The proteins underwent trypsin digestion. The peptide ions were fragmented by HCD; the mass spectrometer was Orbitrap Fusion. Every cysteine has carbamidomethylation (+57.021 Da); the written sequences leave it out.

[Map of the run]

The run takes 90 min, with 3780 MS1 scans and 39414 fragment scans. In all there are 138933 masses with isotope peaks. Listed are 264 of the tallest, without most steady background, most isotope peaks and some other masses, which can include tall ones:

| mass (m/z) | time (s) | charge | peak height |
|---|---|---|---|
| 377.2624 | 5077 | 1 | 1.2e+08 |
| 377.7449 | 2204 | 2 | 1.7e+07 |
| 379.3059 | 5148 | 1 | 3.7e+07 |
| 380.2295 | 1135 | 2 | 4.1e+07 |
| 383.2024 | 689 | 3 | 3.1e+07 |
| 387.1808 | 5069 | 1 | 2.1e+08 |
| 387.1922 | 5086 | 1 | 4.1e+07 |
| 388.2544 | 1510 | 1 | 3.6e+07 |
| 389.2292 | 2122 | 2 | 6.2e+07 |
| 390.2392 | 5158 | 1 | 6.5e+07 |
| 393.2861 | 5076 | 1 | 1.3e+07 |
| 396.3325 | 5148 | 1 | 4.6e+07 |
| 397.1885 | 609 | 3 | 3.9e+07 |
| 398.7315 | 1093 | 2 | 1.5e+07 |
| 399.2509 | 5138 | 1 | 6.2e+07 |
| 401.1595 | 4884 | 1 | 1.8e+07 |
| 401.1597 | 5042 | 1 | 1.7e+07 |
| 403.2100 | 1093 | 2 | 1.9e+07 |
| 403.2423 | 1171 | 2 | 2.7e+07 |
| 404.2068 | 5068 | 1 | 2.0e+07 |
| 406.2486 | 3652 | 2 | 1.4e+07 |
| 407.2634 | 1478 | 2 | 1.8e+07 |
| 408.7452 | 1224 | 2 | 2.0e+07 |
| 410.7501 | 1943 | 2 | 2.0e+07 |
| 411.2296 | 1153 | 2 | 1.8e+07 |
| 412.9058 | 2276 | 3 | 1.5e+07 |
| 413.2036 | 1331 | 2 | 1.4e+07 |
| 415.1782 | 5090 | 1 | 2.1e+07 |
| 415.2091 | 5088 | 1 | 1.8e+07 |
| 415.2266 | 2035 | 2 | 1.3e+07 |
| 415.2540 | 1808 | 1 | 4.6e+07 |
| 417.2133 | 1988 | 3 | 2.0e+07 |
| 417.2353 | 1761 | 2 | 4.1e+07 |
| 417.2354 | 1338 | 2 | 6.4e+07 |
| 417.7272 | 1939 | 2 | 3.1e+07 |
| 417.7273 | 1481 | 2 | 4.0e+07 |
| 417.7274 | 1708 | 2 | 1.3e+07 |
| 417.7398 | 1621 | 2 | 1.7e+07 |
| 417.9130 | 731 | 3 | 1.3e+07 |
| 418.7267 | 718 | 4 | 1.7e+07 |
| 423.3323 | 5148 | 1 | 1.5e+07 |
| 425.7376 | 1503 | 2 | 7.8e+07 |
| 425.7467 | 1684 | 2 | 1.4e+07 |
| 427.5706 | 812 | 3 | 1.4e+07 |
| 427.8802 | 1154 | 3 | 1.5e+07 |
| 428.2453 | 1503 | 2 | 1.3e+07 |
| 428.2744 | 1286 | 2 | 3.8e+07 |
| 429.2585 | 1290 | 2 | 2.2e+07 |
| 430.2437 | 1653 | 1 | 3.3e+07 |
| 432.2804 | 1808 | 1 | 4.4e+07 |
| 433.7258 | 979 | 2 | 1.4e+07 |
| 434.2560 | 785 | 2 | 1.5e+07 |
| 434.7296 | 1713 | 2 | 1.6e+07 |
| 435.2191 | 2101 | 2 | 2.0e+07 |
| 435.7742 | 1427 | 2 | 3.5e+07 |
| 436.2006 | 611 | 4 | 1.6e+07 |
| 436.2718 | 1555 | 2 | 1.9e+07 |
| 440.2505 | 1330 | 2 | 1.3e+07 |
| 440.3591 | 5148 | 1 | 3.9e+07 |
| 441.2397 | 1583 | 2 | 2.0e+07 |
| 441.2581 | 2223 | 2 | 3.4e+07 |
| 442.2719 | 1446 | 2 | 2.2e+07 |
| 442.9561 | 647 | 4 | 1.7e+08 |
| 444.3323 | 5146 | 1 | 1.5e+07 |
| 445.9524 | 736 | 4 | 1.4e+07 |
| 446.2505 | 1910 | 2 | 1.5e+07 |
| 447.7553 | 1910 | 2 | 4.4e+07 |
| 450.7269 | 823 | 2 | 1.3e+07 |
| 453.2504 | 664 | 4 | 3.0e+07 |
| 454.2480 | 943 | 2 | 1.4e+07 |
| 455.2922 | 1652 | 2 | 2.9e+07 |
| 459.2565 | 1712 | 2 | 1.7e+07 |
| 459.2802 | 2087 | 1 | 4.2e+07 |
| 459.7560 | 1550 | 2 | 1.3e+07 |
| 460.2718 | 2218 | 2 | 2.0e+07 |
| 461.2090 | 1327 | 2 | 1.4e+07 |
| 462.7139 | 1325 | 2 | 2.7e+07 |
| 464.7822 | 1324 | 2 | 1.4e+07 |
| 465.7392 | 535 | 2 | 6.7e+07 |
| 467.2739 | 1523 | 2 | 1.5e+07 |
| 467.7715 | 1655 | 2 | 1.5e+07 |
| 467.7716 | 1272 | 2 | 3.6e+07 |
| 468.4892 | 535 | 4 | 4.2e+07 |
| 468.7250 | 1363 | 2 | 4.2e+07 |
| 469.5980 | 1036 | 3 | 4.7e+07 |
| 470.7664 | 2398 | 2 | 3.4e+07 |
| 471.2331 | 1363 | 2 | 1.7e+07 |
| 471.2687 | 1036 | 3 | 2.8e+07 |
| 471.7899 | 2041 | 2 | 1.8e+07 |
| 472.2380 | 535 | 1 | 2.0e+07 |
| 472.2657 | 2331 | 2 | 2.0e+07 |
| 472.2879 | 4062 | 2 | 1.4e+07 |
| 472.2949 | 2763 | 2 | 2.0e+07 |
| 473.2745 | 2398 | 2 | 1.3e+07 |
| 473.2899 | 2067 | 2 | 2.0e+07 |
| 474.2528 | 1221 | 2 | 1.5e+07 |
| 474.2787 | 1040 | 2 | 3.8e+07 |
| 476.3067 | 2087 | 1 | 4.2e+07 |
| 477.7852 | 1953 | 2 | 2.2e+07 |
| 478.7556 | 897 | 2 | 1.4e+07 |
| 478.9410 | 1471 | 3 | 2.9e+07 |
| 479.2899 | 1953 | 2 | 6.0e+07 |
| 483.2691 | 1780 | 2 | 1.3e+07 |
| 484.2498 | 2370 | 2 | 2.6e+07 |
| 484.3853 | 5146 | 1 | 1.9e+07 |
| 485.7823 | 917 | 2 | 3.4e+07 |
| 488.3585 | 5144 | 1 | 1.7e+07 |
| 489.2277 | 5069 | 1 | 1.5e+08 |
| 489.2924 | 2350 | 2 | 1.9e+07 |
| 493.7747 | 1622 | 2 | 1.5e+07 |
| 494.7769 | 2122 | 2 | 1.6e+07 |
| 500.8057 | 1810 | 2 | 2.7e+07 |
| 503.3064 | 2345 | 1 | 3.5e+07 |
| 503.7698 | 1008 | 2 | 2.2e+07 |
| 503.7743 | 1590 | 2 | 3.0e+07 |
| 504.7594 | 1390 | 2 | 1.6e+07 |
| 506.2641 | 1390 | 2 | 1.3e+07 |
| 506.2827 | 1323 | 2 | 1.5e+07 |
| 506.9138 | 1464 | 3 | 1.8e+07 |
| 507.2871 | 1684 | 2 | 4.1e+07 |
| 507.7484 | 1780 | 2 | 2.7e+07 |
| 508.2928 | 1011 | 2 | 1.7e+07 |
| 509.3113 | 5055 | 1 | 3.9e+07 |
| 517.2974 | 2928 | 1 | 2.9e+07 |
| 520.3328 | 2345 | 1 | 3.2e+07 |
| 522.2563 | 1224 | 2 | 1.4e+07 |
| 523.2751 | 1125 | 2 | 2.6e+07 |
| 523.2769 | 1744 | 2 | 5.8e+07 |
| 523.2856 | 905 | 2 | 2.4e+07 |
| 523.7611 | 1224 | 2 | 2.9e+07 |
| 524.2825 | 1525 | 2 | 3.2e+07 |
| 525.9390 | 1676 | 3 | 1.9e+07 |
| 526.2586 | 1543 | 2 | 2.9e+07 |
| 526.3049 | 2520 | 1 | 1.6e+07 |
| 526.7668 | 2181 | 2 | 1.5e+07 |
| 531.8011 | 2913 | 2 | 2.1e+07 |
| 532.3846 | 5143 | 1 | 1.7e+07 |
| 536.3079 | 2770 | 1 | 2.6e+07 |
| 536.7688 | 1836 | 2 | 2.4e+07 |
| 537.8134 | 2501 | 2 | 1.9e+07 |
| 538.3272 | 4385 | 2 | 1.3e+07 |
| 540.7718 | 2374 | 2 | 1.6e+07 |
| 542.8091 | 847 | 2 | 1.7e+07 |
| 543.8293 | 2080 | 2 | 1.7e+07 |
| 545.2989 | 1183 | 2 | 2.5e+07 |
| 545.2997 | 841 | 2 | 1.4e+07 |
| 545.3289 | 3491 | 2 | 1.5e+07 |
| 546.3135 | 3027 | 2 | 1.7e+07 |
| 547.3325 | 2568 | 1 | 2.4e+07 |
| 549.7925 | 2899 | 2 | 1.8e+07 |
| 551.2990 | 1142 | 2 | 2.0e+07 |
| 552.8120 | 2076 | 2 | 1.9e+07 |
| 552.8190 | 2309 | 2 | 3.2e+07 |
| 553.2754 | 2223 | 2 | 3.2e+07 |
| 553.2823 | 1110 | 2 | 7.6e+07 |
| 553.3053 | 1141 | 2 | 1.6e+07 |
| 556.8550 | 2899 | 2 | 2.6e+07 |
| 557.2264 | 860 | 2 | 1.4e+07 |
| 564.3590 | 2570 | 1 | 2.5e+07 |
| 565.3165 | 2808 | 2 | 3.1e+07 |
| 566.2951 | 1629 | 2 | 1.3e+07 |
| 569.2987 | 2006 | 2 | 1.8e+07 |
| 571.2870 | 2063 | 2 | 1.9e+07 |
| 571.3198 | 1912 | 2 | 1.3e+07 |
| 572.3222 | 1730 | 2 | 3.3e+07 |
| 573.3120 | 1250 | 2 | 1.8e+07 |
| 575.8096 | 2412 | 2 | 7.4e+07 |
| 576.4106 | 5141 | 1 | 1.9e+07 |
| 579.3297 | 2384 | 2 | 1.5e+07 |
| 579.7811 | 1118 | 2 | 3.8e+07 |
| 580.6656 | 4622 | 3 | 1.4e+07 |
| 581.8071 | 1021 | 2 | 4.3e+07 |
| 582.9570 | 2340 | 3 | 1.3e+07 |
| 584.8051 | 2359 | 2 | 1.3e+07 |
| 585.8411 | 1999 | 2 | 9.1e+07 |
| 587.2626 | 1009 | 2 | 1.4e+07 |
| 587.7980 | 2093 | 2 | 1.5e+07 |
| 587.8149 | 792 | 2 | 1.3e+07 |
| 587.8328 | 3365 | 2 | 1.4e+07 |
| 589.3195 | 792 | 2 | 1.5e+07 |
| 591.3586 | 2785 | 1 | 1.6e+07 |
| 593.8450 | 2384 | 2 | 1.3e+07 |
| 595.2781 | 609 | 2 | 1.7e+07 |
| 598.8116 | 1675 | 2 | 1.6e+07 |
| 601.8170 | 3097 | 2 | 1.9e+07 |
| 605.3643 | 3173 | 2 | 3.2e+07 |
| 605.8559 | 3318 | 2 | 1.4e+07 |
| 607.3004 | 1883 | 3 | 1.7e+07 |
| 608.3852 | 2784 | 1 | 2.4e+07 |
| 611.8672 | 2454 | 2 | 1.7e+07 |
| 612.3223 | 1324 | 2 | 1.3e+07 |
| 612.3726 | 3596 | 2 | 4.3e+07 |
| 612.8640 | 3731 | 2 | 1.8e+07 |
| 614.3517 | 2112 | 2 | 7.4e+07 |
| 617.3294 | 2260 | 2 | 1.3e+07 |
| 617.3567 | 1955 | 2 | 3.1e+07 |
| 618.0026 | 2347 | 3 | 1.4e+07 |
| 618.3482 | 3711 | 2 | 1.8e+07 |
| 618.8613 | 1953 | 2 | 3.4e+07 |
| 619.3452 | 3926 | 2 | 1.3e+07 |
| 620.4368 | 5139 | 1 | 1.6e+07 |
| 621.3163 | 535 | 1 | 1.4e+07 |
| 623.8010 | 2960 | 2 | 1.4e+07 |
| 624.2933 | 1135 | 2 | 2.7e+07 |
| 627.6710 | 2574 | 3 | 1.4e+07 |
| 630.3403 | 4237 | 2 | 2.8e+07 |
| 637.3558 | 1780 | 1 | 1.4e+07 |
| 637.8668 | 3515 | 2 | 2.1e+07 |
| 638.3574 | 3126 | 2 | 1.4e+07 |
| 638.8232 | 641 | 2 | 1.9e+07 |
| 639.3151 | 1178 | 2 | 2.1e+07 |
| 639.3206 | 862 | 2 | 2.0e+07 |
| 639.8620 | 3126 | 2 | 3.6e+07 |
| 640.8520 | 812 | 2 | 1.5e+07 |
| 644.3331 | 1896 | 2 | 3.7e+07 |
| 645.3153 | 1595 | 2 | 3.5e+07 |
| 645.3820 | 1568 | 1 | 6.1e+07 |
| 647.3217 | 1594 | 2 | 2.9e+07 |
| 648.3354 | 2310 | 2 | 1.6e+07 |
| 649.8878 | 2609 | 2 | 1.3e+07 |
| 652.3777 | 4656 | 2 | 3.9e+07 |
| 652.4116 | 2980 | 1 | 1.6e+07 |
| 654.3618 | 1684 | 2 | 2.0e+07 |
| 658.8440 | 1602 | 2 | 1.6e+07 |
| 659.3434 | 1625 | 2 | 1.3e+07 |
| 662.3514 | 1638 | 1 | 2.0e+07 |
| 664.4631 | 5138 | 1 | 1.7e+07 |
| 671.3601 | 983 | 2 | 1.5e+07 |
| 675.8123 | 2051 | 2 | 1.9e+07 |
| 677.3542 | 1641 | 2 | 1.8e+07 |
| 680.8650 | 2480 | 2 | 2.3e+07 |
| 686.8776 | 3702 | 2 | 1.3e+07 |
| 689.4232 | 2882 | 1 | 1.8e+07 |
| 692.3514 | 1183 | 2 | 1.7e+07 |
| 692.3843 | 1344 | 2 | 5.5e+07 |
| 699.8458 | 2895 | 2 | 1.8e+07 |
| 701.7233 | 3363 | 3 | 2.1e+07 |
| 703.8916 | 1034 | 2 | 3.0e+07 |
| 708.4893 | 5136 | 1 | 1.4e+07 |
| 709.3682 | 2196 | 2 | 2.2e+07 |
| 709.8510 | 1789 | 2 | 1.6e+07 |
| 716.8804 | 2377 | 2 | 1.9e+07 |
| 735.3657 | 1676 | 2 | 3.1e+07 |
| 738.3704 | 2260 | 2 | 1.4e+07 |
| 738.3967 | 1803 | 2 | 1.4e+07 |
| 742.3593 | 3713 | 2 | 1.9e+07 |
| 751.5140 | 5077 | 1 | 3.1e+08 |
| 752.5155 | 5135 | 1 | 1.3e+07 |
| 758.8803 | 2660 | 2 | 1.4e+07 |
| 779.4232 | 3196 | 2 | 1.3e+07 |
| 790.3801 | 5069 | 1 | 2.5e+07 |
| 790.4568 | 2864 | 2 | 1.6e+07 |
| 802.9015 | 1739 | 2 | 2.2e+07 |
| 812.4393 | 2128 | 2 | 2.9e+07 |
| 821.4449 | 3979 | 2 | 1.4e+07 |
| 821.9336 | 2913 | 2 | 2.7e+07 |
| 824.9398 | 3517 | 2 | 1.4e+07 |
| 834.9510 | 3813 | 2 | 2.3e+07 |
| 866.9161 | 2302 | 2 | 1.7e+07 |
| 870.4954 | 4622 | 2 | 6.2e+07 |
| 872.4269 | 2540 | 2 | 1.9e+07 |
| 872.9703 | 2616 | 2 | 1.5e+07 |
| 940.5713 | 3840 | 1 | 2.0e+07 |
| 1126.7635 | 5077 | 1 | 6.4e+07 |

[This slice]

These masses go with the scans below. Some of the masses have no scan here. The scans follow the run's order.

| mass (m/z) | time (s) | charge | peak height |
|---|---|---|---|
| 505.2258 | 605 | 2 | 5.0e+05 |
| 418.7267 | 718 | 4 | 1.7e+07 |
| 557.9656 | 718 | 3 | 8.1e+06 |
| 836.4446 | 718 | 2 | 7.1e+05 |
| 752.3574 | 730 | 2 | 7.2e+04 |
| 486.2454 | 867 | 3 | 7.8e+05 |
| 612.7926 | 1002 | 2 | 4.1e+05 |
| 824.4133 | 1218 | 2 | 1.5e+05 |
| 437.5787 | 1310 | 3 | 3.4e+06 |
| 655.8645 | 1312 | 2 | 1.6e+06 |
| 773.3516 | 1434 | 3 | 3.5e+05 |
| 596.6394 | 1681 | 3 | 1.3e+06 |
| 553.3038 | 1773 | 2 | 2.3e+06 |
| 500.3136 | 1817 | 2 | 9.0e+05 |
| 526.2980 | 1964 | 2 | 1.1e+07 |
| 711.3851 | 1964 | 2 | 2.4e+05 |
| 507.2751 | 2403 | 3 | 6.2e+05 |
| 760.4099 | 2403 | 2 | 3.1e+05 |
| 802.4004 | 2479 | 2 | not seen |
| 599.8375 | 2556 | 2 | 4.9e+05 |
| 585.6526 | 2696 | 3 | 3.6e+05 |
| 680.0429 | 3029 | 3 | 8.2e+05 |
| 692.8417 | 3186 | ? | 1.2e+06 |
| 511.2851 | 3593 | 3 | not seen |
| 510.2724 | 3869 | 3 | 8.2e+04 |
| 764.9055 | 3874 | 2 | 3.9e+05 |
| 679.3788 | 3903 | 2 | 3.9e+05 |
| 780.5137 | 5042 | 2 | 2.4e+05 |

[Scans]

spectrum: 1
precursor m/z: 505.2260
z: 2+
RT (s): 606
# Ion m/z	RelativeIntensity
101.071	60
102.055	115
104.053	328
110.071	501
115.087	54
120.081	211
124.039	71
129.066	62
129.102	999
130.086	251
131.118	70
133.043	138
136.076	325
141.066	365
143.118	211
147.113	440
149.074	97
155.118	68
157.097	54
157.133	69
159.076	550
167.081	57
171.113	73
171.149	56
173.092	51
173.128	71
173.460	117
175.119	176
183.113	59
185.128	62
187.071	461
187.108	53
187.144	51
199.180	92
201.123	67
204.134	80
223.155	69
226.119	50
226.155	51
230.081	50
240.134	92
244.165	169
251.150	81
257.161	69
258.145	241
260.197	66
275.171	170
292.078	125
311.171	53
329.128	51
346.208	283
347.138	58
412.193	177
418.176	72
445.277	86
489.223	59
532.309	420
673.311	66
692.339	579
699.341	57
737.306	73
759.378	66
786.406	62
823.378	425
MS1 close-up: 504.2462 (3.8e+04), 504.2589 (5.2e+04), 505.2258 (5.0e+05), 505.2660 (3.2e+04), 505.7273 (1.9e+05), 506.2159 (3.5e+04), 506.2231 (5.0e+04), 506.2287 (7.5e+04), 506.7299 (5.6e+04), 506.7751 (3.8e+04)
Annotation:
147.113,y1 +K
275.171,y2 +Q
346.208,y3 +A
445.277,y4 +V
532.309,y5 +S
692.339,y6 +C
823.378,y7 +M
412.193,y7++
187.071,b2 +GE
129.102,y1-H2O
130.086,y1-NH3
257.161,y2-H2O
258.145,y2-NH3
159.076,a2
143.118,internal VA-CO
171.113,internal VA
187.108,internal SV
292.078,internal MC
329.128,internal CSV-H2O
347.138,internal CSV
418.176,internal CSVA
101.071,immonium Q
102.055,immonium E
104.053,immonium M
133.043,immonium C(cam)
Peptide matches:
1. GEMCSVAQK: 0.99

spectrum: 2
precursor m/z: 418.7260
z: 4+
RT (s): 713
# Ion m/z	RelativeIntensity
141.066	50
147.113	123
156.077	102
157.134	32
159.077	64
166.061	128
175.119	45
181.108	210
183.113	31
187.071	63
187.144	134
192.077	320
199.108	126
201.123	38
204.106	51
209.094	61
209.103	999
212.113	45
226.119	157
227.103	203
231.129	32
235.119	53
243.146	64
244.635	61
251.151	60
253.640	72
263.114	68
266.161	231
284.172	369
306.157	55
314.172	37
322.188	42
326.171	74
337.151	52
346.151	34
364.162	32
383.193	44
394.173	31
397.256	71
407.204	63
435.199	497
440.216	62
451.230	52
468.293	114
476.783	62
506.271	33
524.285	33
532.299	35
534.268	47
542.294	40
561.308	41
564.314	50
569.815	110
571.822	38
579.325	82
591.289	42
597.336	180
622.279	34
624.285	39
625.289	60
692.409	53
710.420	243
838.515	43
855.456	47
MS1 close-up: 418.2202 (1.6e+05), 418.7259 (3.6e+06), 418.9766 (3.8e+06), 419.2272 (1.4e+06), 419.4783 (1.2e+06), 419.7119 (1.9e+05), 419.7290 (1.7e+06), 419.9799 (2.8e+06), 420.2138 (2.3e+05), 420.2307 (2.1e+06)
Annotation:
147.113,y1 +K
284.172,y2 +H
397.256,y3 +I
468.293,y4 +A
597.336,y5 +E
710.420,y6 +L
838.515,y7 +K
476.783,y8++ +N
569.815,y10++ +GE
209.103,b2 +AH
306.157,b3 +P
435.199,b4 +E
534.268,b5 +V
591.289,b6 +G
266.161,y2-H2O
579.325,y5-H2O
692.409,y6-H2O
532.299,y9-H2O++
181.108,a2
407.204,a4
506.271,a5
159.077,internal GE-CO
187.071,internal GE
199.108,internal PE-CO
209.094,internal PE-H2O
227.103,internal PE
235.119,internal HP
243.146,internal NK
251.151,internal IH
314.172,internal LEA
322.188,internal AIH
326.171,internal PEV
346.151,internal HPE-H2O
364.162,internal HPE
383.193,internal PEVG
451.230,internal EAIH
Peptide matches:
1. AHPEVGENKLEAIHK: 0.99

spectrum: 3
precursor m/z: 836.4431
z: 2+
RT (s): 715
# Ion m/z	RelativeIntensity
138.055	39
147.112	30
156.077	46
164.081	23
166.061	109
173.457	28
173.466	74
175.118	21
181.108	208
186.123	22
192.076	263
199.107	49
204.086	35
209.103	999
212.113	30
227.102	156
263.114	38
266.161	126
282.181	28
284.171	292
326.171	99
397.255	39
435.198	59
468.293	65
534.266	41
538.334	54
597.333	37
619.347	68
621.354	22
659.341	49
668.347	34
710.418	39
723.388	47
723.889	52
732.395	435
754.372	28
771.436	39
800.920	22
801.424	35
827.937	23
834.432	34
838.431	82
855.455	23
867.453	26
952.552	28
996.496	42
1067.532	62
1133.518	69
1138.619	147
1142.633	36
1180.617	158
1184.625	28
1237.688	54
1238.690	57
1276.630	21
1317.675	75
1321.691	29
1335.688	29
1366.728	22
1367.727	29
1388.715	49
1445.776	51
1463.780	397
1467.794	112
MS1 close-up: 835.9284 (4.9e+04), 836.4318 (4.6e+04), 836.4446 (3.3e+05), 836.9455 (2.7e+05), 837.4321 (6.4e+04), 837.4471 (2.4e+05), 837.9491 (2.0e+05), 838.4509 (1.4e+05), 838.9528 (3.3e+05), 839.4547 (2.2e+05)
The same neutral mass as scan 2, in a different charge state and at about the same time. Recurring here: that scan's b4, b5, y1, y2, y3, y4, y5 and y6.
Annotation:
147.112,y1 +K
284.171,y2 +H
397.255,y3 +I
468.293,y4 +A
597.333,y5 +E
710.418,y6 +L
952.552,y8 +NK
1138.619,y10 +GE
1237.688,y11 +V
619.347,y11++
1366.728,y12 +E
1463.780,y13 +P
732.395,y13++
800.920,y14++ +H
209.103,b2 +AH
435.198,b4 +PE
534.266,b5 +V
1388.715,b13
266.161,y2-H2O
1445.776,y13-H2O
723.388,y13-H2O++
181.108,a2
827.937,precursor-NH3++
199.107,internal PE-CO
227.102,internal PE
326.171,internal PEV
723.889,y13-H2O++ isotope
801.424,y14++ isotope
1238.690,y11 isotope
1367.727,y12 isotope
Peptide matches:
1. AHPEVGENKLEAIHK: 0.99

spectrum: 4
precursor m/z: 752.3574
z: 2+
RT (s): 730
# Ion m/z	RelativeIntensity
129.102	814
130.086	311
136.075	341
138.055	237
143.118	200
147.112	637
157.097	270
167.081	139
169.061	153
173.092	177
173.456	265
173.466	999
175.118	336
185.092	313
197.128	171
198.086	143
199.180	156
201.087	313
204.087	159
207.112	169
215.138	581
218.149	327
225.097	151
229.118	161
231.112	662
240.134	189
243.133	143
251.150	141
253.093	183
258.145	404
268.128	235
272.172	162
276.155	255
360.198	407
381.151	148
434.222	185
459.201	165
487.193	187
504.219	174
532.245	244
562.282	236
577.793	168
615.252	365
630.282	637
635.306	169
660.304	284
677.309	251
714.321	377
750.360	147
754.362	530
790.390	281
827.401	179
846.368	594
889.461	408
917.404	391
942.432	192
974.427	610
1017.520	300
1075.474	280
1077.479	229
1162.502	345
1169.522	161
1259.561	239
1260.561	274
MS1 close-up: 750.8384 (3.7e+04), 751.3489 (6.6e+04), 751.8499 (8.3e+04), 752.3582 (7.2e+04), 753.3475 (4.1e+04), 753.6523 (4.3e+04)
Annotation:
147.112,y1 +K
276.155,y2 +E
434.222,y4 +SA
562.282,y5 +Q
677.309,y6 +D
790.390,y7 +I
889.461,y8 +V
1017.520,y9 +Q
577.793,y10++ +H
635.306,y11++ +D
487.193,b4
615.252,b5 +Q
714.321,b6 +V
827.401,b7 +I
942.432,b8 +D
129.102,y1-H2O
130.086,y1-NH3
258.145,y2-H2O
207.112,a2
459.201,a4
381.151,internal DHQ
136.075,immonium Y
Peptide matches:
1. AYDHQVIDQSAEK: 0.99

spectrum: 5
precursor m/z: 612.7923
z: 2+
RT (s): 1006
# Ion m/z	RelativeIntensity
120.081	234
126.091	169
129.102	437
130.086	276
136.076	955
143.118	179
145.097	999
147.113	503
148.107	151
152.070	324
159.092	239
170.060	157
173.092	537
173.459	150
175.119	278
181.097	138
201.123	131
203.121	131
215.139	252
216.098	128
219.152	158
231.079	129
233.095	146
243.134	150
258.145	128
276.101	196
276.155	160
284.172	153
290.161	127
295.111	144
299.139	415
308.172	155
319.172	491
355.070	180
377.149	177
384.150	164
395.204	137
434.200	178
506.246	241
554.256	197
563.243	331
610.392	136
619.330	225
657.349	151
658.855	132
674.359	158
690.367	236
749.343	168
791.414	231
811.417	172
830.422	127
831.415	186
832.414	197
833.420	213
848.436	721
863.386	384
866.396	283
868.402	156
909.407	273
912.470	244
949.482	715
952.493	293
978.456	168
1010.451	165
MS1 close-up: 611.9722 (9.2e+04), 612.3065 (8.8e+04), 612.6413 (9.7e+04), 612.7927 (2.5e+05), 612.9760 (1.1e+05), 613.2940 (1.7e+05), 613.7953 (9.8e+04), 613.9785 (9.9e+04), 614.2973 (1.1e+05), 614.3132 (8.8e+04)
Annotation:
147.113,y1 +K
276.155,y2 +E
506.246,y4 +TE
619.330,y5 +L
690.367,y6 +A
791.414,y7 +T
848.436,y8 +G
949.482,y9 +T
276.101,b3 +AGM[Oxidation]
377.149,b4 +T
129.102,y1-H2O
130.086,y1-NH3
258.145,y2-H2O
830.422,y8-H2O
831.415,y8-NH3
832.414,y8-NH3 isotope
Peptide matches:
1. AGM[Oxidation]TGTALTEEK: 0.85
2. SGMTGTALTEEK: 0.05
The fragments do not clearly separate these candidates.

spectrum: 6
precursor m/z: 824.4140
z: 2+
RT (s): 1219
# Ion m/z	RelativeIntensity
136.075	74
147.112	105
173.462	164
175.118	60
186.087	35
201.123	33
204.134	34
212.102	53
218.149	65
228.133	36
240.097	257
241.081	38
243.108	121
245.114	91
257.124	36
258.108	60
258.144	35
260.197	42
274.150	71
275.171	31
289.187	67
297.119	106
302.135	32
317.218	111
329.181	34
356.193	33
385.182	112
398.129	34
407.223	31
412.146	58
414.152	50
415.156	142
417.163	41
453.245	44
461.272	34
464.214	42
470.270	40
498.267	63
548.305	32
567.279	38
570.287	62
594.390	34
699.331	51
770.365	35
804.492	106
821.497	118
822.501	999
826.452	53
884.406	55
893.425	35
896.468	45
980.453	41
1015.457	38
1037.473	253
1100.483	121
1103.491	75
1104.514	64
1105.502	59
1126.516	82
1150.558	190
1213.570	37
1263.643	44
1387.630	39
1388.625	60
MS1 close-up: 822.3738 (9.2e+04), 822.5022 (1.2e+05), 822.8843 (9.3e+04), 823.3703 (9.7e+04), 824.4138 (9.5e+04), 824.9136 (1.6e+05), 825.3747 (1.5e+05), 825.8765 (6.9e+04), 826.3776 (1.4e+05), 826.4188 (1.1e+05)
Annotation:
147.112,y1 +K
275.171,y2 +Q
461.272,y4 +SV
548.305,y5 +S
893.425,y8 +SEE
980.453,y9 +S
1037.473,y10 +G
1150.558,y11 +I
1263.643,y12 +I
257.124,b3 +AAN
385.182,b4 +Q
498.267,b5 +I
258.144,y2-NH3
240.097,b3-NH3
470.270,a5
356.193,internal NQI
Peptide matches:
1. AANQIIGSSEESSVQK: 0.99

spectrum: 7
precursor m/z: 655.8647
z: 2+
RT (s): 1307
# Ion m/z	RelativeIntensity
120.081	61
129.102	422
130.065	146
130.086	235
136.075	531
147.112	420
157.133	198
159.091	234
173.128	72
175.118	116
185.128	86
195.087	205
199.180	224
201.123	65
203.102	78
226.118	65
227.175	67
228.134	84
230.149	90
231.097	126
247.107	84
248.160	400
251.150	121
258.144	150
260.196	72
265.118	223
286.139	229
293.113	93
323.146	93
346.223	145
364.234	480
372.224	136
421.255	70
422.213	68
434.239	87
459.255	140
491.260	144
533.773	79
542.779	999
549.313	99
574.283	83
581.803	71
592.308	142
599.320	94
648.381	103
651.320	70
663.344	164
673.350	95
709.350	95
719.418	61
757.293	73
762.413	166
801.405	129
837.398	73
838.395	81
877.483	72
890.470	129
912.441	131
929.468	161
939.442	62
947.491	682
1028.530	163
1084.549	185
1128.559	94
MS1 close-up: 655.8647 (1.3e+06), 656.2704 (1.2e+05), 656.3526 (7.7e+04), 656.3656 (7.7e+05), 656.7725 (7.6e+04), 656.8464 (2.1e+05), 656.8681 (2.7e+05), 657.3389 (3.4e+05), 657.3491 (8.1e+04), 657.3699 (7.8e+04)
Annotation:
147.112,y1 +K
248.160,y2 +T
434.239,y3 +W
491.260,y4 +G
592.308,y5 +T
663.344,y6 +A
762.413,y7 +V
890.470,y8 +Q
947.491,y9 +G
1084.549,y10 +H
542.779,y10++
599.320,y11++ +L
227.175,b2 +LL
364.234,b3 +H
421.255,b4 +G
549.313,b5 +Q
648.381,b6 +V
719.418,b7 +A
877.483,b9 +TG
129.102,y1-H2O
130.086,y1-NH3
230.149,y2-H2O
533.773,y10-H2O++
346.223,b3-H2O
199.180,a2
195.087,internal HG
228.134,internal QV
251.150,internal LH
323.146,internal HGQ
422.213,internal HGQV
159.091,immonium W
Peptide matches:
1. LLHGQVATGWTK: 0.99

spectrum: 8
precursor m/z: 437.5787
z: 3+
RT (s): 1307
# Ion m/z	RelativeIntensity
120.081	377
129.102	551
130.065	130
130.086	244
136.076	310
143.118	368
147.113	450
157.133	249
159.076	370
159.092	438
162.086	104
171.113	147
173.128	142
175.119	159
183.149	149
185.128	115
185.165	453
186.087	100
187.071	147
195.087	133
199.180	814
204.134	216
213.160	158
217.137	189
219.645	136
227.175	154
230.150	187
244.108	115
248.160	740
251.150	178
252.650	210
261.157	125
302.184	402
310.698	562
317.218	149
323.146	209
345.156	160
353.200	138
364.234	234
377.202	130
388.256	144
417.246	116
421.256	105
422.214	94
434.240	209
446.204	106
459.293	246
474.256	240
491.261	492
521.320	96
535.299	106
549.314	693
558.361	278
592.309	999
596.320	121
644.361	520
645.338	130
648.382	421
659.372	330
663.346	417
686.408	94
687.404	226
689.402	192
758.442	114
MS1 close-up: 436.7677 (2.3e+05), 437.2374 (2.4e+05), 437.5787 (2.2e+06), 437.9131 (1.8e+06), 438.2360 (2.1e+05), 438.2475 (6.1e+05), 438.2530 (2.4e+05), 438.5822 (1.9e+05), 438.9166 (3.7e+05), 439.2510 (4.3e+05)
The same neutral mass as scan 7, at another charge and at about the same time. Shared peaks include that scan's b5, b6, y1, y2, y3, y4, y5 and y6.
Annotation:
147.113,y1 +K
248.160,y2 +T
434.240,y3 +W
491.261,y4 +G
592.309,y5 +T
663.346,y6 +A
474.256,y9++ +GQV
227.175,b2 +LL
364.234,b3 +H
421.256,b4 +G
549.314,b5 +Q
648.382,b6 +V
129.102,y1-H2O
130.086,y1-NH3
230.150,y2-H2O
645.338,y6-H2O
199.180,a2
521.320,a5
143.118,internal VA-CO
159.076,internal TG
171.113,internal VA
186.087,internal GQ
195.087,internal HG
244.108,internal GW
251.150,internal LH
323.146,internal HGQ
345.156,internal TGW
422.214,internal HGQV
446.204,internal TGWT
159.092,immonium W
Peptide matches:
1. LLHGQVATGWTK: 0.99

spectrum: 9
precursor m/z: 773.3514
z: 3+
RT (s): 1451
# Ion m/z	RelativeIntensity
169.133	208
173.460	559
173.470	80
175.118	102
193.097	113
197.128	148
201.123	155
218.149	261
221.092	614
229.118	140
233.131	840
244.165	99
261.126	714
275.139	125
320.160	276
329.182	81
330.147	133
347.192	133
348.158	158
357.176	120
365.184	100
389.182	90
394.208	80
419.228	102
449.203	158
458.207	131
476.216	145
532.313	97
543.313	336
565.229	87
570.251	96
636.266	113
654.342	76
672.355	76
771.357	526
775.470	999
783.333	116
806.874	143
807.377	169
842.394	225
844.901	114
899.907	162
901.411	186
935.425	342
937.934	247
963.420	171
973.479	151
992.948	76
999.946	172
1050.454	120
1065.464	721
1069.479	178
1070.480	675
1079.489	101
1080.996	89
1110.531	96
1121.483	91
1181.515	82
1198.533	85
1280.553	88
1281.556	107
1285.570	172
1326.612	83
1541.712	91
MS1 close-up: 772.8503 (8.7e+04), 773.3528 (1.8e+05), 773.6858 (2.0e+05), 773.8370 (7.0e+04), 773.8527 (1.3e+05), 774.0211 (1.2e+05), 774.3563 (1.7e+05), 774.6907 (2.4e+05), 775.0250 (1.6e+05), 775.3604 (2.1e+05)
Annotation:
218.149,y2 +AK
347.192,y3 +E
543.313,y5 +PV
672.355,y6 +E
973.479,y9 +TEA
1110.531,y10 +H
1326.612,y12 +SE
1541.712,y15 +SGA
771.357,y15++
806.874,y16++ +A
842.394,y17++ +A
899.907,y18++ +D
935.425,y19++ +A
999.946,y20++ +E
221.092,b2 +YG
320.160,b3 +V
449.203,b4 +E
201.123,y2-NH3
329.182,y3-H2O
654.342,y6-H2O
1069.479,y22-NH3++
193.097,a2
357.176,internal GVEA
807.377,y16++ isotope
Peptide matches:
1. YGVEADAASGASEHTEAEPVEAK: 0.99

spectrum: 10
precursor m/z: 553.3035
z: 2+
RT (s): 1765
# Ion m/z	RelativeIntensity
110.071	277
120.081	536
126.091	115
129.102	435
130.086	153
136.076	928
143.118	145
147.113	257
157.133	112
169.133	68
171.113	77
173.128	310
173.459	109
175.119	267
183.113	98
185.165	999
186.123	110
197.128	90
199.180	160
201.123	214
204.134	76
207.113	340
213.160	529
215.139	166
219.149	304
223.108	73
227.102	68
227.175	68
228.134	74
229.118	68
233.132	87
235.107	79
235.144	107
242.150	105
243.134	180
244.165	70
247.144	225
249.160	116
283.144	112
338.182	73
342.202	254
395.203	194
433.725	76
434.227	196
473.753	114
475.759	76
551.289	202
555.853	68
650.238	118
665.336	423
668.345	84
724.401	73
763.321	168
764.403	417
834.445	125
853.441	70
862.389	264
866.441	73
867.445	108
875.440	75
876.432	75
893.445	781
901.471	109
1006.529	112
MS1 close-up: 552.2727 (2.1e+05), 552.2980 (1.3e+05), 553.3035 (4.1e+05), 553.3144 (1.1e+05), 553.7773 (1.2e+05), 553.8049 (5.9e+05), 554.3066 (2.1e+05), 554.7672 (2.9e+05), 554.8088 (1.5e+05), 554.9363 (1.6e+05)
Annotation:
175.119,y1 +R
338.182,y2 +Y
395.203,y3 +G
551.289,y5 +GV
665.336,y6 +N
764.403,y7 +V
893.445,y8 +E
1006.529,y9 +L
213.160,b2 +VL
342.202,b3 +E
875.440,y8-H2O
185.165,a2
201.123,internal EV-CO
215.139,internal LE-CO
229.118,internal EV
243.134,internal LE
136.076,immonium Y
Peptide matches:
1. VLEVNGVGYR: 0.99

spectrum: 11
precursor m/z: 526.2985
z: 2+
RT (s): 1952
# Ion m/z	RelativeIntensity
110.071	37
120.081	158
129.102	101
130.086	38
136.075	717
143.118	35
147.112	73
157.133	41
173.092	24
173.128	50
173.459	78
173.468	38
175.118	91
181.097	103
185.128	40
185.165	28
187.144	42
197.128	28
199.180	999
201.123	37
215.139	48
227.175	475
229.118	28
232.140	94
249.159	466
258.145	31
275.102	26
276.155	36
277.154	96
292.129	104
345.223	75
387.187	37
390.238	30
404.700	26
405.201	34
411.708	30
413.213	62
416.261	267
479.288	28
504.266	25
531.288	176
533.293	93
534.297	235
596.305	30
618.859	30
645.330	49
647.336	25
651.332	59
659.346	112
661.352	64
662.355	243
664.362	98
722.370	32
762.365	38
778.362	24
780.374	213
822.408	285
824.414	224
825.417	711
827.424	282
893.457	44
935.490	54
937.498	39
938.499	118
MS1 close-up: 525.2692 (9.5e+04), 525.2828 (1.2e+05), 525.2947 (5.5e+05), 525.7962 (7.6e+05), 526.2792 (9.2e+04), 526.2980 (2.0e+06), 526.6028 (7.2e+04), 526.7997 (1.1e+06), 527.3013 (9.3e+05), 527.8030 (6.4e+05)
Annotation: no ion series assigned
Peptide matches: unassigned

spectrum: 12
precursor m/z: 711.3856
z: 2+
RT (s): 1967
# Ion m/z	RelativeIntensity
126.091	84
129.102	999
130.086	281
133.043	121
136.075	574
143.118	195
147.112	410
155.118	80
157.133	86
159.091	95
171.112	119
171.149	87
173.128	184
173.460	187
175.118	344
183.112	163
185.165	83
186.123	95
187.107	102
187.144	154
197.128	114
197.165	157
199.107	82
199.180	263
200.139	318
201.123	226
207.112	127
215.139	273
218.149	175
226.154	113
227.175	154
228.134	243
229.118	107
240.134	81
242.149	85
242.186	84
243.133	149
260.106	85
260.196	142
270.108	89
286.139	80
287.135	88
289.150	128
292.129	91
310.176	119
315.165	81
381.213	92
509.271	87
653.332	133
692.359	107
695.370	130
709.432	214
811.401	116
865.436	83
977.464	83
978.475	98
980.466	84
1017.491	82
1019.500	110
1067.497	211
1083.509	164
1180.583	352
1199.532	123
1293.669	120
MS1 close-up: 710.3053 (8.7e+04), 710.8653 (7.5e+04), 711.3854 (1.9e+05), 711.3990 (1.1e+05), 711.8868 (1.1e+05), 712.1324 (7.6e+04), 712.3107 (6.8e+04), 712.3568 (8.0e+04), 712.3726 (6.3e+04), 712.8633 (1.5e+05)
Annotation:
147.112,y1 +K
218.149,y2 +A
509.271,y5 +GSF
865.436,y8 +IQD
980.466,y9 +D
1067.497,y10 +S
1180.583,y11 +L
1293.669,y12 +I
242.186,b2 +KI
129.102,y1-H2O
130.086,y1-NH3
200.139,y2-H2O
201.123,y2-NH3
292.129,internal GSF
Peptide matches:
1. KILSDIQDGSFAK: 0.99

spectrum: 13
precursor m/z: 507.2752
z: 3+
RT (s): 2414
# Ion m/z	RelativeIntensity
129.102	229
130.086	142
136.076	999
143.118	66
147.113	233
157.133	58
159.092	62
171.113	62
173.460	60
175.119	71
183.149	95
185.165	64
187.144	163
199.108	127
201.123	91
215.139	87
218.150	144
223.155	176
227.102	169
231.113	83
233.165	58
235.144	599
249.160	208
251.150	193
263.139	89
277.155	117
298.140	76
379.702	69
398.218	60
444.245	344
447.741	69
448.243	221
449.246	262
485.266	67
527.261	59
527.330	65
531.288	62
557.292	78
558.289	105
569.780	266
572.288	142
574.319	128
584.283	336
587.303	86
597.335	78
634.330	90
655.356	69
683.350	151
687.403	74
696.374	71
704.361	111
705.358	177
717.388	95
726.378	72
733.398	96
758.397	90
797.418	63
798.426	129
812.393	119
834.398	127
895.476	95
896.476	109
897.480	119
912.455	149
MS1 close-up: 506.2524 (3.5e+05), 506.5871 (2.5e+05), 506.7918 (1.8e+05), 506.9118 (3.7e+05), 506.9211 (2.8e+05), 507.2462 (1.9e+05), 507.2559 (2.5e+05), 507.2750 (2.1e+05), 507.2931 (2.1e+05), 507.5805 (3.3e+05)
Annotation:
147.113,y1 +K
717.388,y6
557.292,b5
704.361,b6 +F
129.102,y1-H2O
130.086,y1-NH3
227.102,b2-NH3
Peptide matches:
1. KDVVDFVNNIQTK: 0.90

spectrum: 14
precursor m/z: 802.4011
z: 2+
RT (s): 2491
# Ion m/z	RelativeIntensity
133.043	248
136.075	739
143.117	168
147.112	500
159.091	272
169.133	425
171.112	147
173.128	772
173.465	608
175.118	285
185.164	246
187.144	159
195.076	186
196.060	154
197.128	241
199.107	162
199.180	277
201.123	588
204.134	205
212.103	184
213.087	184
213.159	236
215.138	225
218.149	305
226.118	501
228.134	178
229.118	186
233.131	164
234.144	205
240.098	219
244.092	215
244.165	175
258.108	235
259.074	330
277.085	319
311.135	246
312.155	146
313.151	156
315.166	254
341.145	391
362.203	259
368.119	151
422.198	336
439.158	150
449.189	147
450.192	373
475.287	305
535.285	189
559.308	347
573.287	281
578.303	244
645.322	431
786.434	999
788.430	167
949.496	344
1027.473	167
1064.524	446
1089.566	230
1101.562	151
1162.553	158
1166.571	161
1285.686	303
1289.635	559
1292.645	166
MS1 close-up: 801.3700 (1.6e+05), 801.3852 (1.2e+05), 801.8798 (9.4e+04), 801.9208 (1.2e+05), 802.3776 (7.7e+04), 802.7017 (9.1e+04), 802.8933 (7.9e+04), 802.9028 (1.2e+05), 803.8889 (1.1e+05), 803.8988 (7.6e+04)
Annotation:
147.112,y1 +K
362.203,y3 +SQ
475.287,y4 +L
786.434,y7 +PVD
949.496,y8 +Y
1064.524,y9 +D
1289.635,y11 +PQ
645.322,y11++
201.123,b2 +SL
315.166,b3 +N
573.287,y5-NH3
173.128,a2
312.155,internal PVD
341.145,internal PQD
136.075,immonium Y
Peptide matches:
1. SLNPQDYPVDLSQK: 0.99

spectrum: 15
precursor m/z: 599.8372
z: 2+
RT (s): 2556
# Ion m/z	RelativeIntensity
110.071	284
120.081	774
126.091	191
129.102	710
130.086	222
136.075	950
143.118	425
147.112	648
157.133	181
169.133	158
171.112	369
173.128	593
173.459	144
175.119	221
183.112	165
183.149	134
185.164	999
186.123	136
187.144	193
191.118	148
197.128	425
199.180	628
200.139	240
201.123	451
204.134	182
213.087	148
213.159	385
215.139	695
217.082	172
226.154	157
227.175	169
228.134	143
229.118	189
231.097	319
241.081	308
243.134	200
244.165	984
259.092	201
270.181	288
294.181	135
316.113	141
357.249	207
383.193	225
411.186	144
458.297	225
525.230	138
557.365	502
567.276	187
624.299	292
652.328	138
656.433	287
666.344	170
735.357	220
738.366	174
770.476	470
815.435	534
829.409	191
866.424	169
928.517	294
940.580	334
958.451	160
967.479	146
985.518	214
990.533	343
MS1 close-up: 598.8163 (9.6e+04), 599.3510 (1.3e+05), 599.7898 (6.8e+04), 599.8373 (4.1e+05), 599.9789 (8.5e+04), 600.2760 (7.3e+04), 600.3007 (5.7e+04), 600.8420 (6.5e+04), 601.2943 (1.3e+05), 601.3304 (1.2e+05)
Annotation:
147.112,y1 +K
244.165,y2 +P
357.249,y3 +L
458.297,y4 +T
557.365,y5 +V
656.433,y6 +V
770.476,y7 +N
940.580,y9 +GL
259.092,b2 +EE
316.113,b3 +G
129.102,y1-H2O
130.086,y1-NH3
226.154,y2-H2O
270.181,y5-H2O++
241.081,b2-H2O
411.186,b4-H2O
525.230,b5-H2O
624.299,b6-H2O
231.097,a2
Peptide matches:
1. EEGLNVVTLPK: 0.99

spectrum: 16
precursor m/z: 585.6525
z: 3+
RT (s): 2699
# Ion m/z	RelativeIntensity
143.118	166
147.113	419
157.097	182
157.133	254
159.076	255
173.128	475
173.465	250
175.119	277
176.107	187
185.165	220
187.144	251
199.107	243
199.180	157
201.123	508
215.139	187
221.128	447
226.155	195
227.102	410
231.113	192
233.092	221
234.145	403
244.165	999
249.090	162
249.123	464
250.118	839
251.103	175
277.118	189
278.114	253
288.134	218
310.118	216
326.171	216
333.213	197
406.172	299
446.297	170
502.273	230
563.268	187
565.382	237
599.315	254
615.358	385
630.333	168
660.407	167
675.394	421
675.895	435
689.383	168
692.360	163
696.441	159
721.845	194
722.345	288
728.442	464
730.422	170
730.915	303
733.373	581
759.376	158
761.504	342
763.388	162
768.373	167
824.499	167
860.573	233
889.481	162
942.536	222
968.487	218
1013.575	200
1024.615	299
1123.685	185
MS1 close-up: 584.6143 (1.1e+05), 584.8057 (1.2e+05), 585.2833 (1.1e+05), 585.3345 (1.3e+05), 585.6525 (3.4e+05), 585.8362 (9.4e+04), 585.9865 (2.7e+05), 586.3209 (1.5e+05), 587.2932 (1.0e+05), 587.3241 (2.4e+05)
Annotation:
147.113,y1 +K
234.145,y2 +S
333.213,y3 +V
446.297,y4 +L
696.441,y6 +HI
824.499,y7 +Q
1024.615,y9 +TV
1123.685,y10 +V
675.394,y12++ +PE
278.114,b2 +NY
406.172,b3 +Q
215.139,y4-NH3++
730.422,y13-H2O++
730.915,y13-NH3++
250.118,a2
326.171,internal PEV
675.895,y12++ isotope
Peptide matches:
1. NYQPEVTVQHILVSK: 0.99

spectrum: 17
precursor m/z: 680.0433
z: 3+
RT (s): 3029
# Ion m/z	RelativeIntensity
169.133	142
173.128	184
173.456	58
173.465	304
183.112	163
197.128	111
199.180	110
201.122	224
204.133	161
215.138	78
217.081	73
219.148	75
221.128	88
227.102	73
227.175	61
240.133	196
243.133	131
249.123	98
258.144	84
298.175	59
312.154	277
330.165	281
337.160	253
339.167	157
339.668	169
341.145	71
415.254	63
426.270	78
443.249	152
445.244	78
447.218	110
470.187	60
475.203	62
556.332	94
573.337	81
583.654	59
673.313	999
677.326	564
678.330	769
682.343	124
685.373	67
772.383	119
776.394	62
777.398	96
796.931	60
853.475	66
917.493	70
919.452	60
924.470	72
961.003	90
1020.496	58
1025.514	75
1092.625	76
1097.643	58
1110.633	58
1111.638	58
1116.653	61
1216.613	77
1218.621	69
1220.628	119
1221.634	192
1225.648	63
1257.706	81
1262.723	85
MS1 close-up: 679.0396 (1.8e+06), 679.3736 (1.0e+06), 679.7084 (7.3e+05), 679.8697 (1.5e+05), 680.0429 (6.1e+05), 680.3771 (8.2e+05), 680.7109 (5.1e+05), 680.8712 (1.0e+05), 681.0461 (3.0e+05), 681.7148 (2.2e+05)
Annotation:
217.081,b2 +SE
330.165,b3 +I
443.249,b4 +I
556.332,b5 +I
685.373,b6 +E
776.394,b14++
312.154,b3-H2O
415.254,a4
Peptide matches:
1. SEIIIEPAKDNNNLGAIVK: 0.30
2. YVPVSETIQGFKEIIEGK with an M+1 precursor: 0.05
3. another sequence or form: 0.65
The fragments do not clearly separate these candidates.

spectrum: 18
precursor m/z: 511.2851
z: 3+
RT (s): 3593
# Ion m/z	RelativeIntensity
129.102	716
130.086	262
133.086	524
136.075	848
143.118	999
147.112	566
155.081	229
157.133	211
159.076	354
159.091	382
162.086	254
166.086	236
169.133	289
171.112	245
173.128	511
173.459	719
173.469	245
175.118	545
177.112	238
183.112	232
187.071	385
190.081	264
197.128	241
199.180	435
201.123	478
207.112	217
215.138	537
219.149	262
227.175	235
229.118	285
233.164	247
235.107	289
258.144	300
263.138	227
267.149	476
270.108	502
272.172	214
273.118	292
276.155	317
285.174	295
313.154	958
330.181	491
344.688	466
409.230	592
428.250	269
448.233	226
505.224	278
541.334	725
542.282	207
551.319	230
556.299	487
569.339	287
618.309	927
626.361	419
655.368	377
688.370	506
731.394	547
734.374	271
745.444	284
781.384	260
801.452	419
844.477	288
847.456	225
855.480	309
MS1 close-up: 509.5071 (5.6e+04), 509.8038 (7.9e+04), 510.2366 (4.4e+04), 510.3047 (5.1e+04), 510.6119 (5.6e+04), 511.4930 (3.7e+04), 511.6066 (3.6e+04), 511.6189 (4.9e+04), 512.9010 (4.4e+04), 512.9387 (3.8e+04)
Annotation:
147.112,y1 +K
276.155,y2 +E
505.224,y4 +ND
618.309,y5 +I
731.394,y6 +L
844.477,y7 +I
428.250,b4
541.334,b5 +I
688.370,b6 +M[Oxidation]
344.688,b6++
801.452,b7 +I
129.102,y1-H2O
130.086,y1-NH3
258.144,y2-H2O
183.112,b2-NH3
Peptide matches:
1. KADIIM[Oxidation]ILINDEK: 0.99

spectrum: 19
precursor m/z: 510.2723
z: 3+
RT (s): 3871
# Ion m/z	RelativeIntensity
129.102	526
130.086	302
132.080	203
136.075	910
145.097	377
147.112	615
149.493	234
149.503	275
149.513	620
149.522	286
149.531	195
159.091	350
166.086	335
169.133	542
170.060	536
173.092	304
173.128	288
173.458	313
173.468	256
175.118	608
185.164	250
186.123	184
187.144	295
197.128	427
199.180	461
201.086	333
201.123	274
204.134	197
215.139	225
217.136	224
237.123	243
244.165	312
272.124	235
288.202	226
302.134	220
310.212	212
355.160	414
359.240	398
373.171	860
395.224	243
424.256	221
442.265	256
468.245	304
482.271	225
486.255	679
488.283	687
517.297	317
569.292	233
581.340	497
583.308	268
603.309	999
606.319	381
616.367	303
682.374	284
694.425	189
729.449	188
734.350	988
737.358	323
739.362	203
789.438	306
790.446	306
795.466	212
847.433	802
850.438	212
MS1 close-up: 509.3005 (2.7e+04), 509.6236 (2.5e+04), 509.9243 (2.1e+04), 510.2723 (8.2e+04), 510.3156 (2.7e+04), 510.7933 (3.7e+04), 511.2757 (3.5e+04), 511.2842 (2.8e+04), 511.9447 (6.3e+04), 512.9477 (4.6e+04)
Annotation:
175.118,y1 +R
288.202,y2 +I
359.240,y3 +A
488.283,y4 +E
603.309,y5 +D
734.350,y6 +M
847.433,y7 +L
173.092,b2 +TA
302.134,b3 +E
373.171,b4 +A
486.255,b5 +I
583.308,b6 +P
682.374,b7 +V
795.466,b8 +L
355.160,b4-H2O
468.245,b5-H2O
145.097,a2
272.124,internal AEA
310.212,internal IPV
Peptide matches:
1. TAEAIPVLMDEAIR: 0.99

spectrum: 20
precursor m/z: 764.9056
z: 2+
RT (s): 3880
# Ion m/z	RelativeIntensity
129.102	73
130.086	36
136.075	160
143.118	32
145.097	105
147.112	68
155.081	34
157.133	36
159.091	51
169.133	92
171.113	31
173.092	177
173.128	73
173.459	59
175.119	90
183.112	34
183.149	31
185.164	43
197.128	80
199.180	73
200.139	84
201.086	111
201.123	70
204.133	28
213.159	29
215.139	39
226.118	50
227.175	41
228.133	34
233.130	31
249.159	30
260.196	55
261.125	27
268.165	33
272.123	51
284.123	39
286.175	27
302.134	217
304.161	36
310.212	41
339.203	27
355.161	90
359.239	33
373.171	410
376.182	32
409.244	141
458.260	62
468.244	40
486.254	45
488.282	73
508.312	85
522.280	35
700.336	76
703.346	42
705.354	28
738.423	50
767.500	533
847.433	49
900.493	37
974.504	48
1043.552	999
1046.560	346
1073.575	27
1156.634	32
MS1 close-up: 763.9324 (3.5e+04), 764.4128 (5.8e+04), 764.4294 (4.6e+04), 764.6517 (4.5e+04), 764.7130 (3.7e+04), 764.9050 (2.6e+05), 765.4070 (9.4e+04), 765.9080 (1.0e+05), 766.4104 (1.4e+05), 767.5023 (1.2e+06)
Same neutral mass as scan 19, at another charge and at about the same time. The peaks in common include scan 19's b2, b3, b4, b5, y1, y3, y4 and y7.
Annotation:
175.119,y1 +R
359.239,y3 +AI
488.282,y4 +E
847.433,y7 +LMD
1043.552,y9 +PV
522.280,y9++
1156.634,y10 +I
173.092,b2 +TA
302.134,b3 +E
373.171,b4 +A
486.254,b5 +I
155.081,b2-H2O
284.123,b3-H2O
355.161,b4-H2O
468.244,b5-H2O
145.097,a2
458.260,a5
169.133,internal PV-CO
185.164,internal VL-CO
197.128,internal PV
201.086,internal AE
213.159,internal VL
272.123,internal AEA
310.212,internal IPV
Peptide matches:
1. TAEAIPVLMDEAIR: 0.99

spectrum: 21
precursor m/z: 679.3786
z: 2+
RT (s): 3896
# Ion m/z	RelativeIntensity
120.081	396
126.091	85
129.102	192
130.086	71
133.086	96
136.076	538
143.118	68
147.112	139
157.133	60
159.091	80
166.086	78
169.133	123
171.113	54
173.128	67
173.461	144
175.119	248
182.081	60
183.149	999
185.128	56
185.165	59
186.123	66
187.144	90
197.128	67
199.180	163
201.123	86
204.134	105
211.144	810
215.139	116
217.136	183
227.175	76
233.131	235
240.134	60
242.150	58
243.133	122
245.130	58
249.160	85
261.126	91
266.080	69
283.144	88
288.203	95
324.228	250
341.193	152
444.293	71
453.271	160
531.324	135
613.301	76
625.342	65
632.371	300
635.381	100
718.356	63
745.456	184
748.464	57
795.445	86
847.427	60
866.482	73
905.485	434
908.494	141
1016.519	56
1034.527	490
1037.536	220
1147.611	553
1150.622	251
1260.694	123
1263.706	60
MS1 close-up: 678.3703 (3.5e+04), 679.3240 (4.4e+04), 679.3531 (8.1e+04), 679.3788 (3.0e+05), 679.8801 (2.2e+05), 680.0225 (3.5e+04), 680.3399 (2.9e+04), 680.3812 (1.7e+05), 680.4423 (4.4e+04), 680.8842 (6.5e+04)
Annotation:
175.119,y1 +R
288.203,y2 +I
444.293,y4 +GV
531.324,y5 +S
632.371,y6 +T
745.456,y7 +I
905.485,y8 +C
1034.527,y9 +E
1147.611,y10 +L
1260.694,y11 +L
211.144,b2 +PL
324.228,b3 +L
453.271,b4 +E
613.301,b5 +C
1016.519,y9-H2O
183.149,a2
187.144,internal IT-CO
197.128,internal IT-H2O
199.180,internal LL-CO
215.139,internal IT
227.175,internal LL
243.133,internal LE
Peptide matches:
1. PLLECITSGVIR: 0.99

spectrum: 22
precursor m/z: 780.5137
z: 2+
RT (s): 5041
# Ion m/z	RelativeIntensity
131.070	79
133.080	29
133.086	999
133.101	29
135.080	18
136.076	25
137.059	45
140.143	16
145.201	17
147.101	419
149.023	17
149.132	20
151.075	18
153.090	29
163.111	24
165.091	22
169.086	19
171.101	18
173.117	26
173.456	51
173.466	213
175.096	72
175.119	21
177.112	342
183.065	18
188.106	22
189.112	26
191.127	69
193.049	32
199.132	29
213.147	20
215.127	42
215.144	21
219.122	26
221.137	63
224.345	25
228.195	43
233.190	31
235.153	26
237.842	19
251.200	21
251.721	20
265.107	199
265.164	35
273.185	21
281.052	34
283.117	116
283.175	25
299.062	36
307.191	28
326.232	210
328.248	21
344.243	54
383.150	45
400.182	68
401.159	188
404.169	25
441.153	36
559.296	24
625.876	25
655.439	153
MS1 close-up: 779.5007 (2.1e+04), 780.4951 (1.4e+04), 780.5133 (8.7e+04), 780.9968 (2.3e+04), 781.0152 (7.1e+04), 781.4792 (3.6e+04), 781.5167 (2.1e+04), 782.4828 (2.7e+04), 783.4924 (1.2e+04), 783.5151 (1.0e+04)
Annotation: no ion series assigned
Peptide matches: no reliable match

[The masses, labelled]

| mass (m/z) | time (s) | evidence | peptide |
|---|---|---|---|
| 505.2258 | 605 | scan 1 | GEMCSVAQK |
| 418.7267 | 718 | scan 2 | AHPEVGENKLEAIHK |
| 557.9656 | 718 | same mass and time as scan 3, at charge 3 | AHPEVGENKLEAIHK |
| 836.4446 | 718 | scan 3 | AHPEVGENKLEAIHK |
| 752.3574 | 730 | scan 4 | AYDHQVIDQSAEK |
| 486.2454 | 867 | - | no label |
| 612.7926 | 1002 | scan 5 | AGM[Oxidation]TGTALTEEK |
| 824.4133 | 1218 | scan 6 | AANQIIGSSEESSVQK |
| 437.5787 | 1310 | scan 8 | LLHGQVATGWTK |
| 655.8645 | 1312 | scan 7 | LLHGQVATGWTK |
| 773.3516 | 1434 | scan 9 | YGVEADAASGASEHTEAEPVEAK |
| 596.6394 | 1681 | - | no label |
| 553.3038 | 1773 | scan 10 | VLEVNGVGYR |
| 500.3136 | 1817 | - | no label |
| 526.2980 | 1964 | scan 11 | no label |
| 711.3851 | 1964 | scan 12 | KILSDIQDGSFAK |
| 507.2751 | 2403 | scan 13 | KDVVDFVNNIQTK |
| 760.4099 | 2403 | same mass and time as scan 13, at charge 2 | KDVVDFVNNIQTK |
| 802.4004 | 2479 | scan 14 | SLNPQDYPVDLSQK |
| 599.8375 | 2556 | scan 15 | EEGLNVVTLPK |
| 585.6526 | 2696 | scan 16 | NYQPEVTVQHILVSK |
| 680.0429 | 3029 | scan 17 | SEIIIEPAKDNNNLGAIVK (only a guess) |
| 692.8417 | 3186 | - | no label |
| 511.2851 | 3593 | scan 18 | KADIIM[Oxidation]ILINDEK |
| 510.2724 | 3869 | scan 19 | TAEAIPVLMDEAIR |
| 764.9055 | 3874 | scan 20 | TAEAIPVLMDEAIR |
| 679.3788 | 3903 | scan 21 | PLLECITSGVIR |
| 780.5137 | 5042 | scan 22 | no label |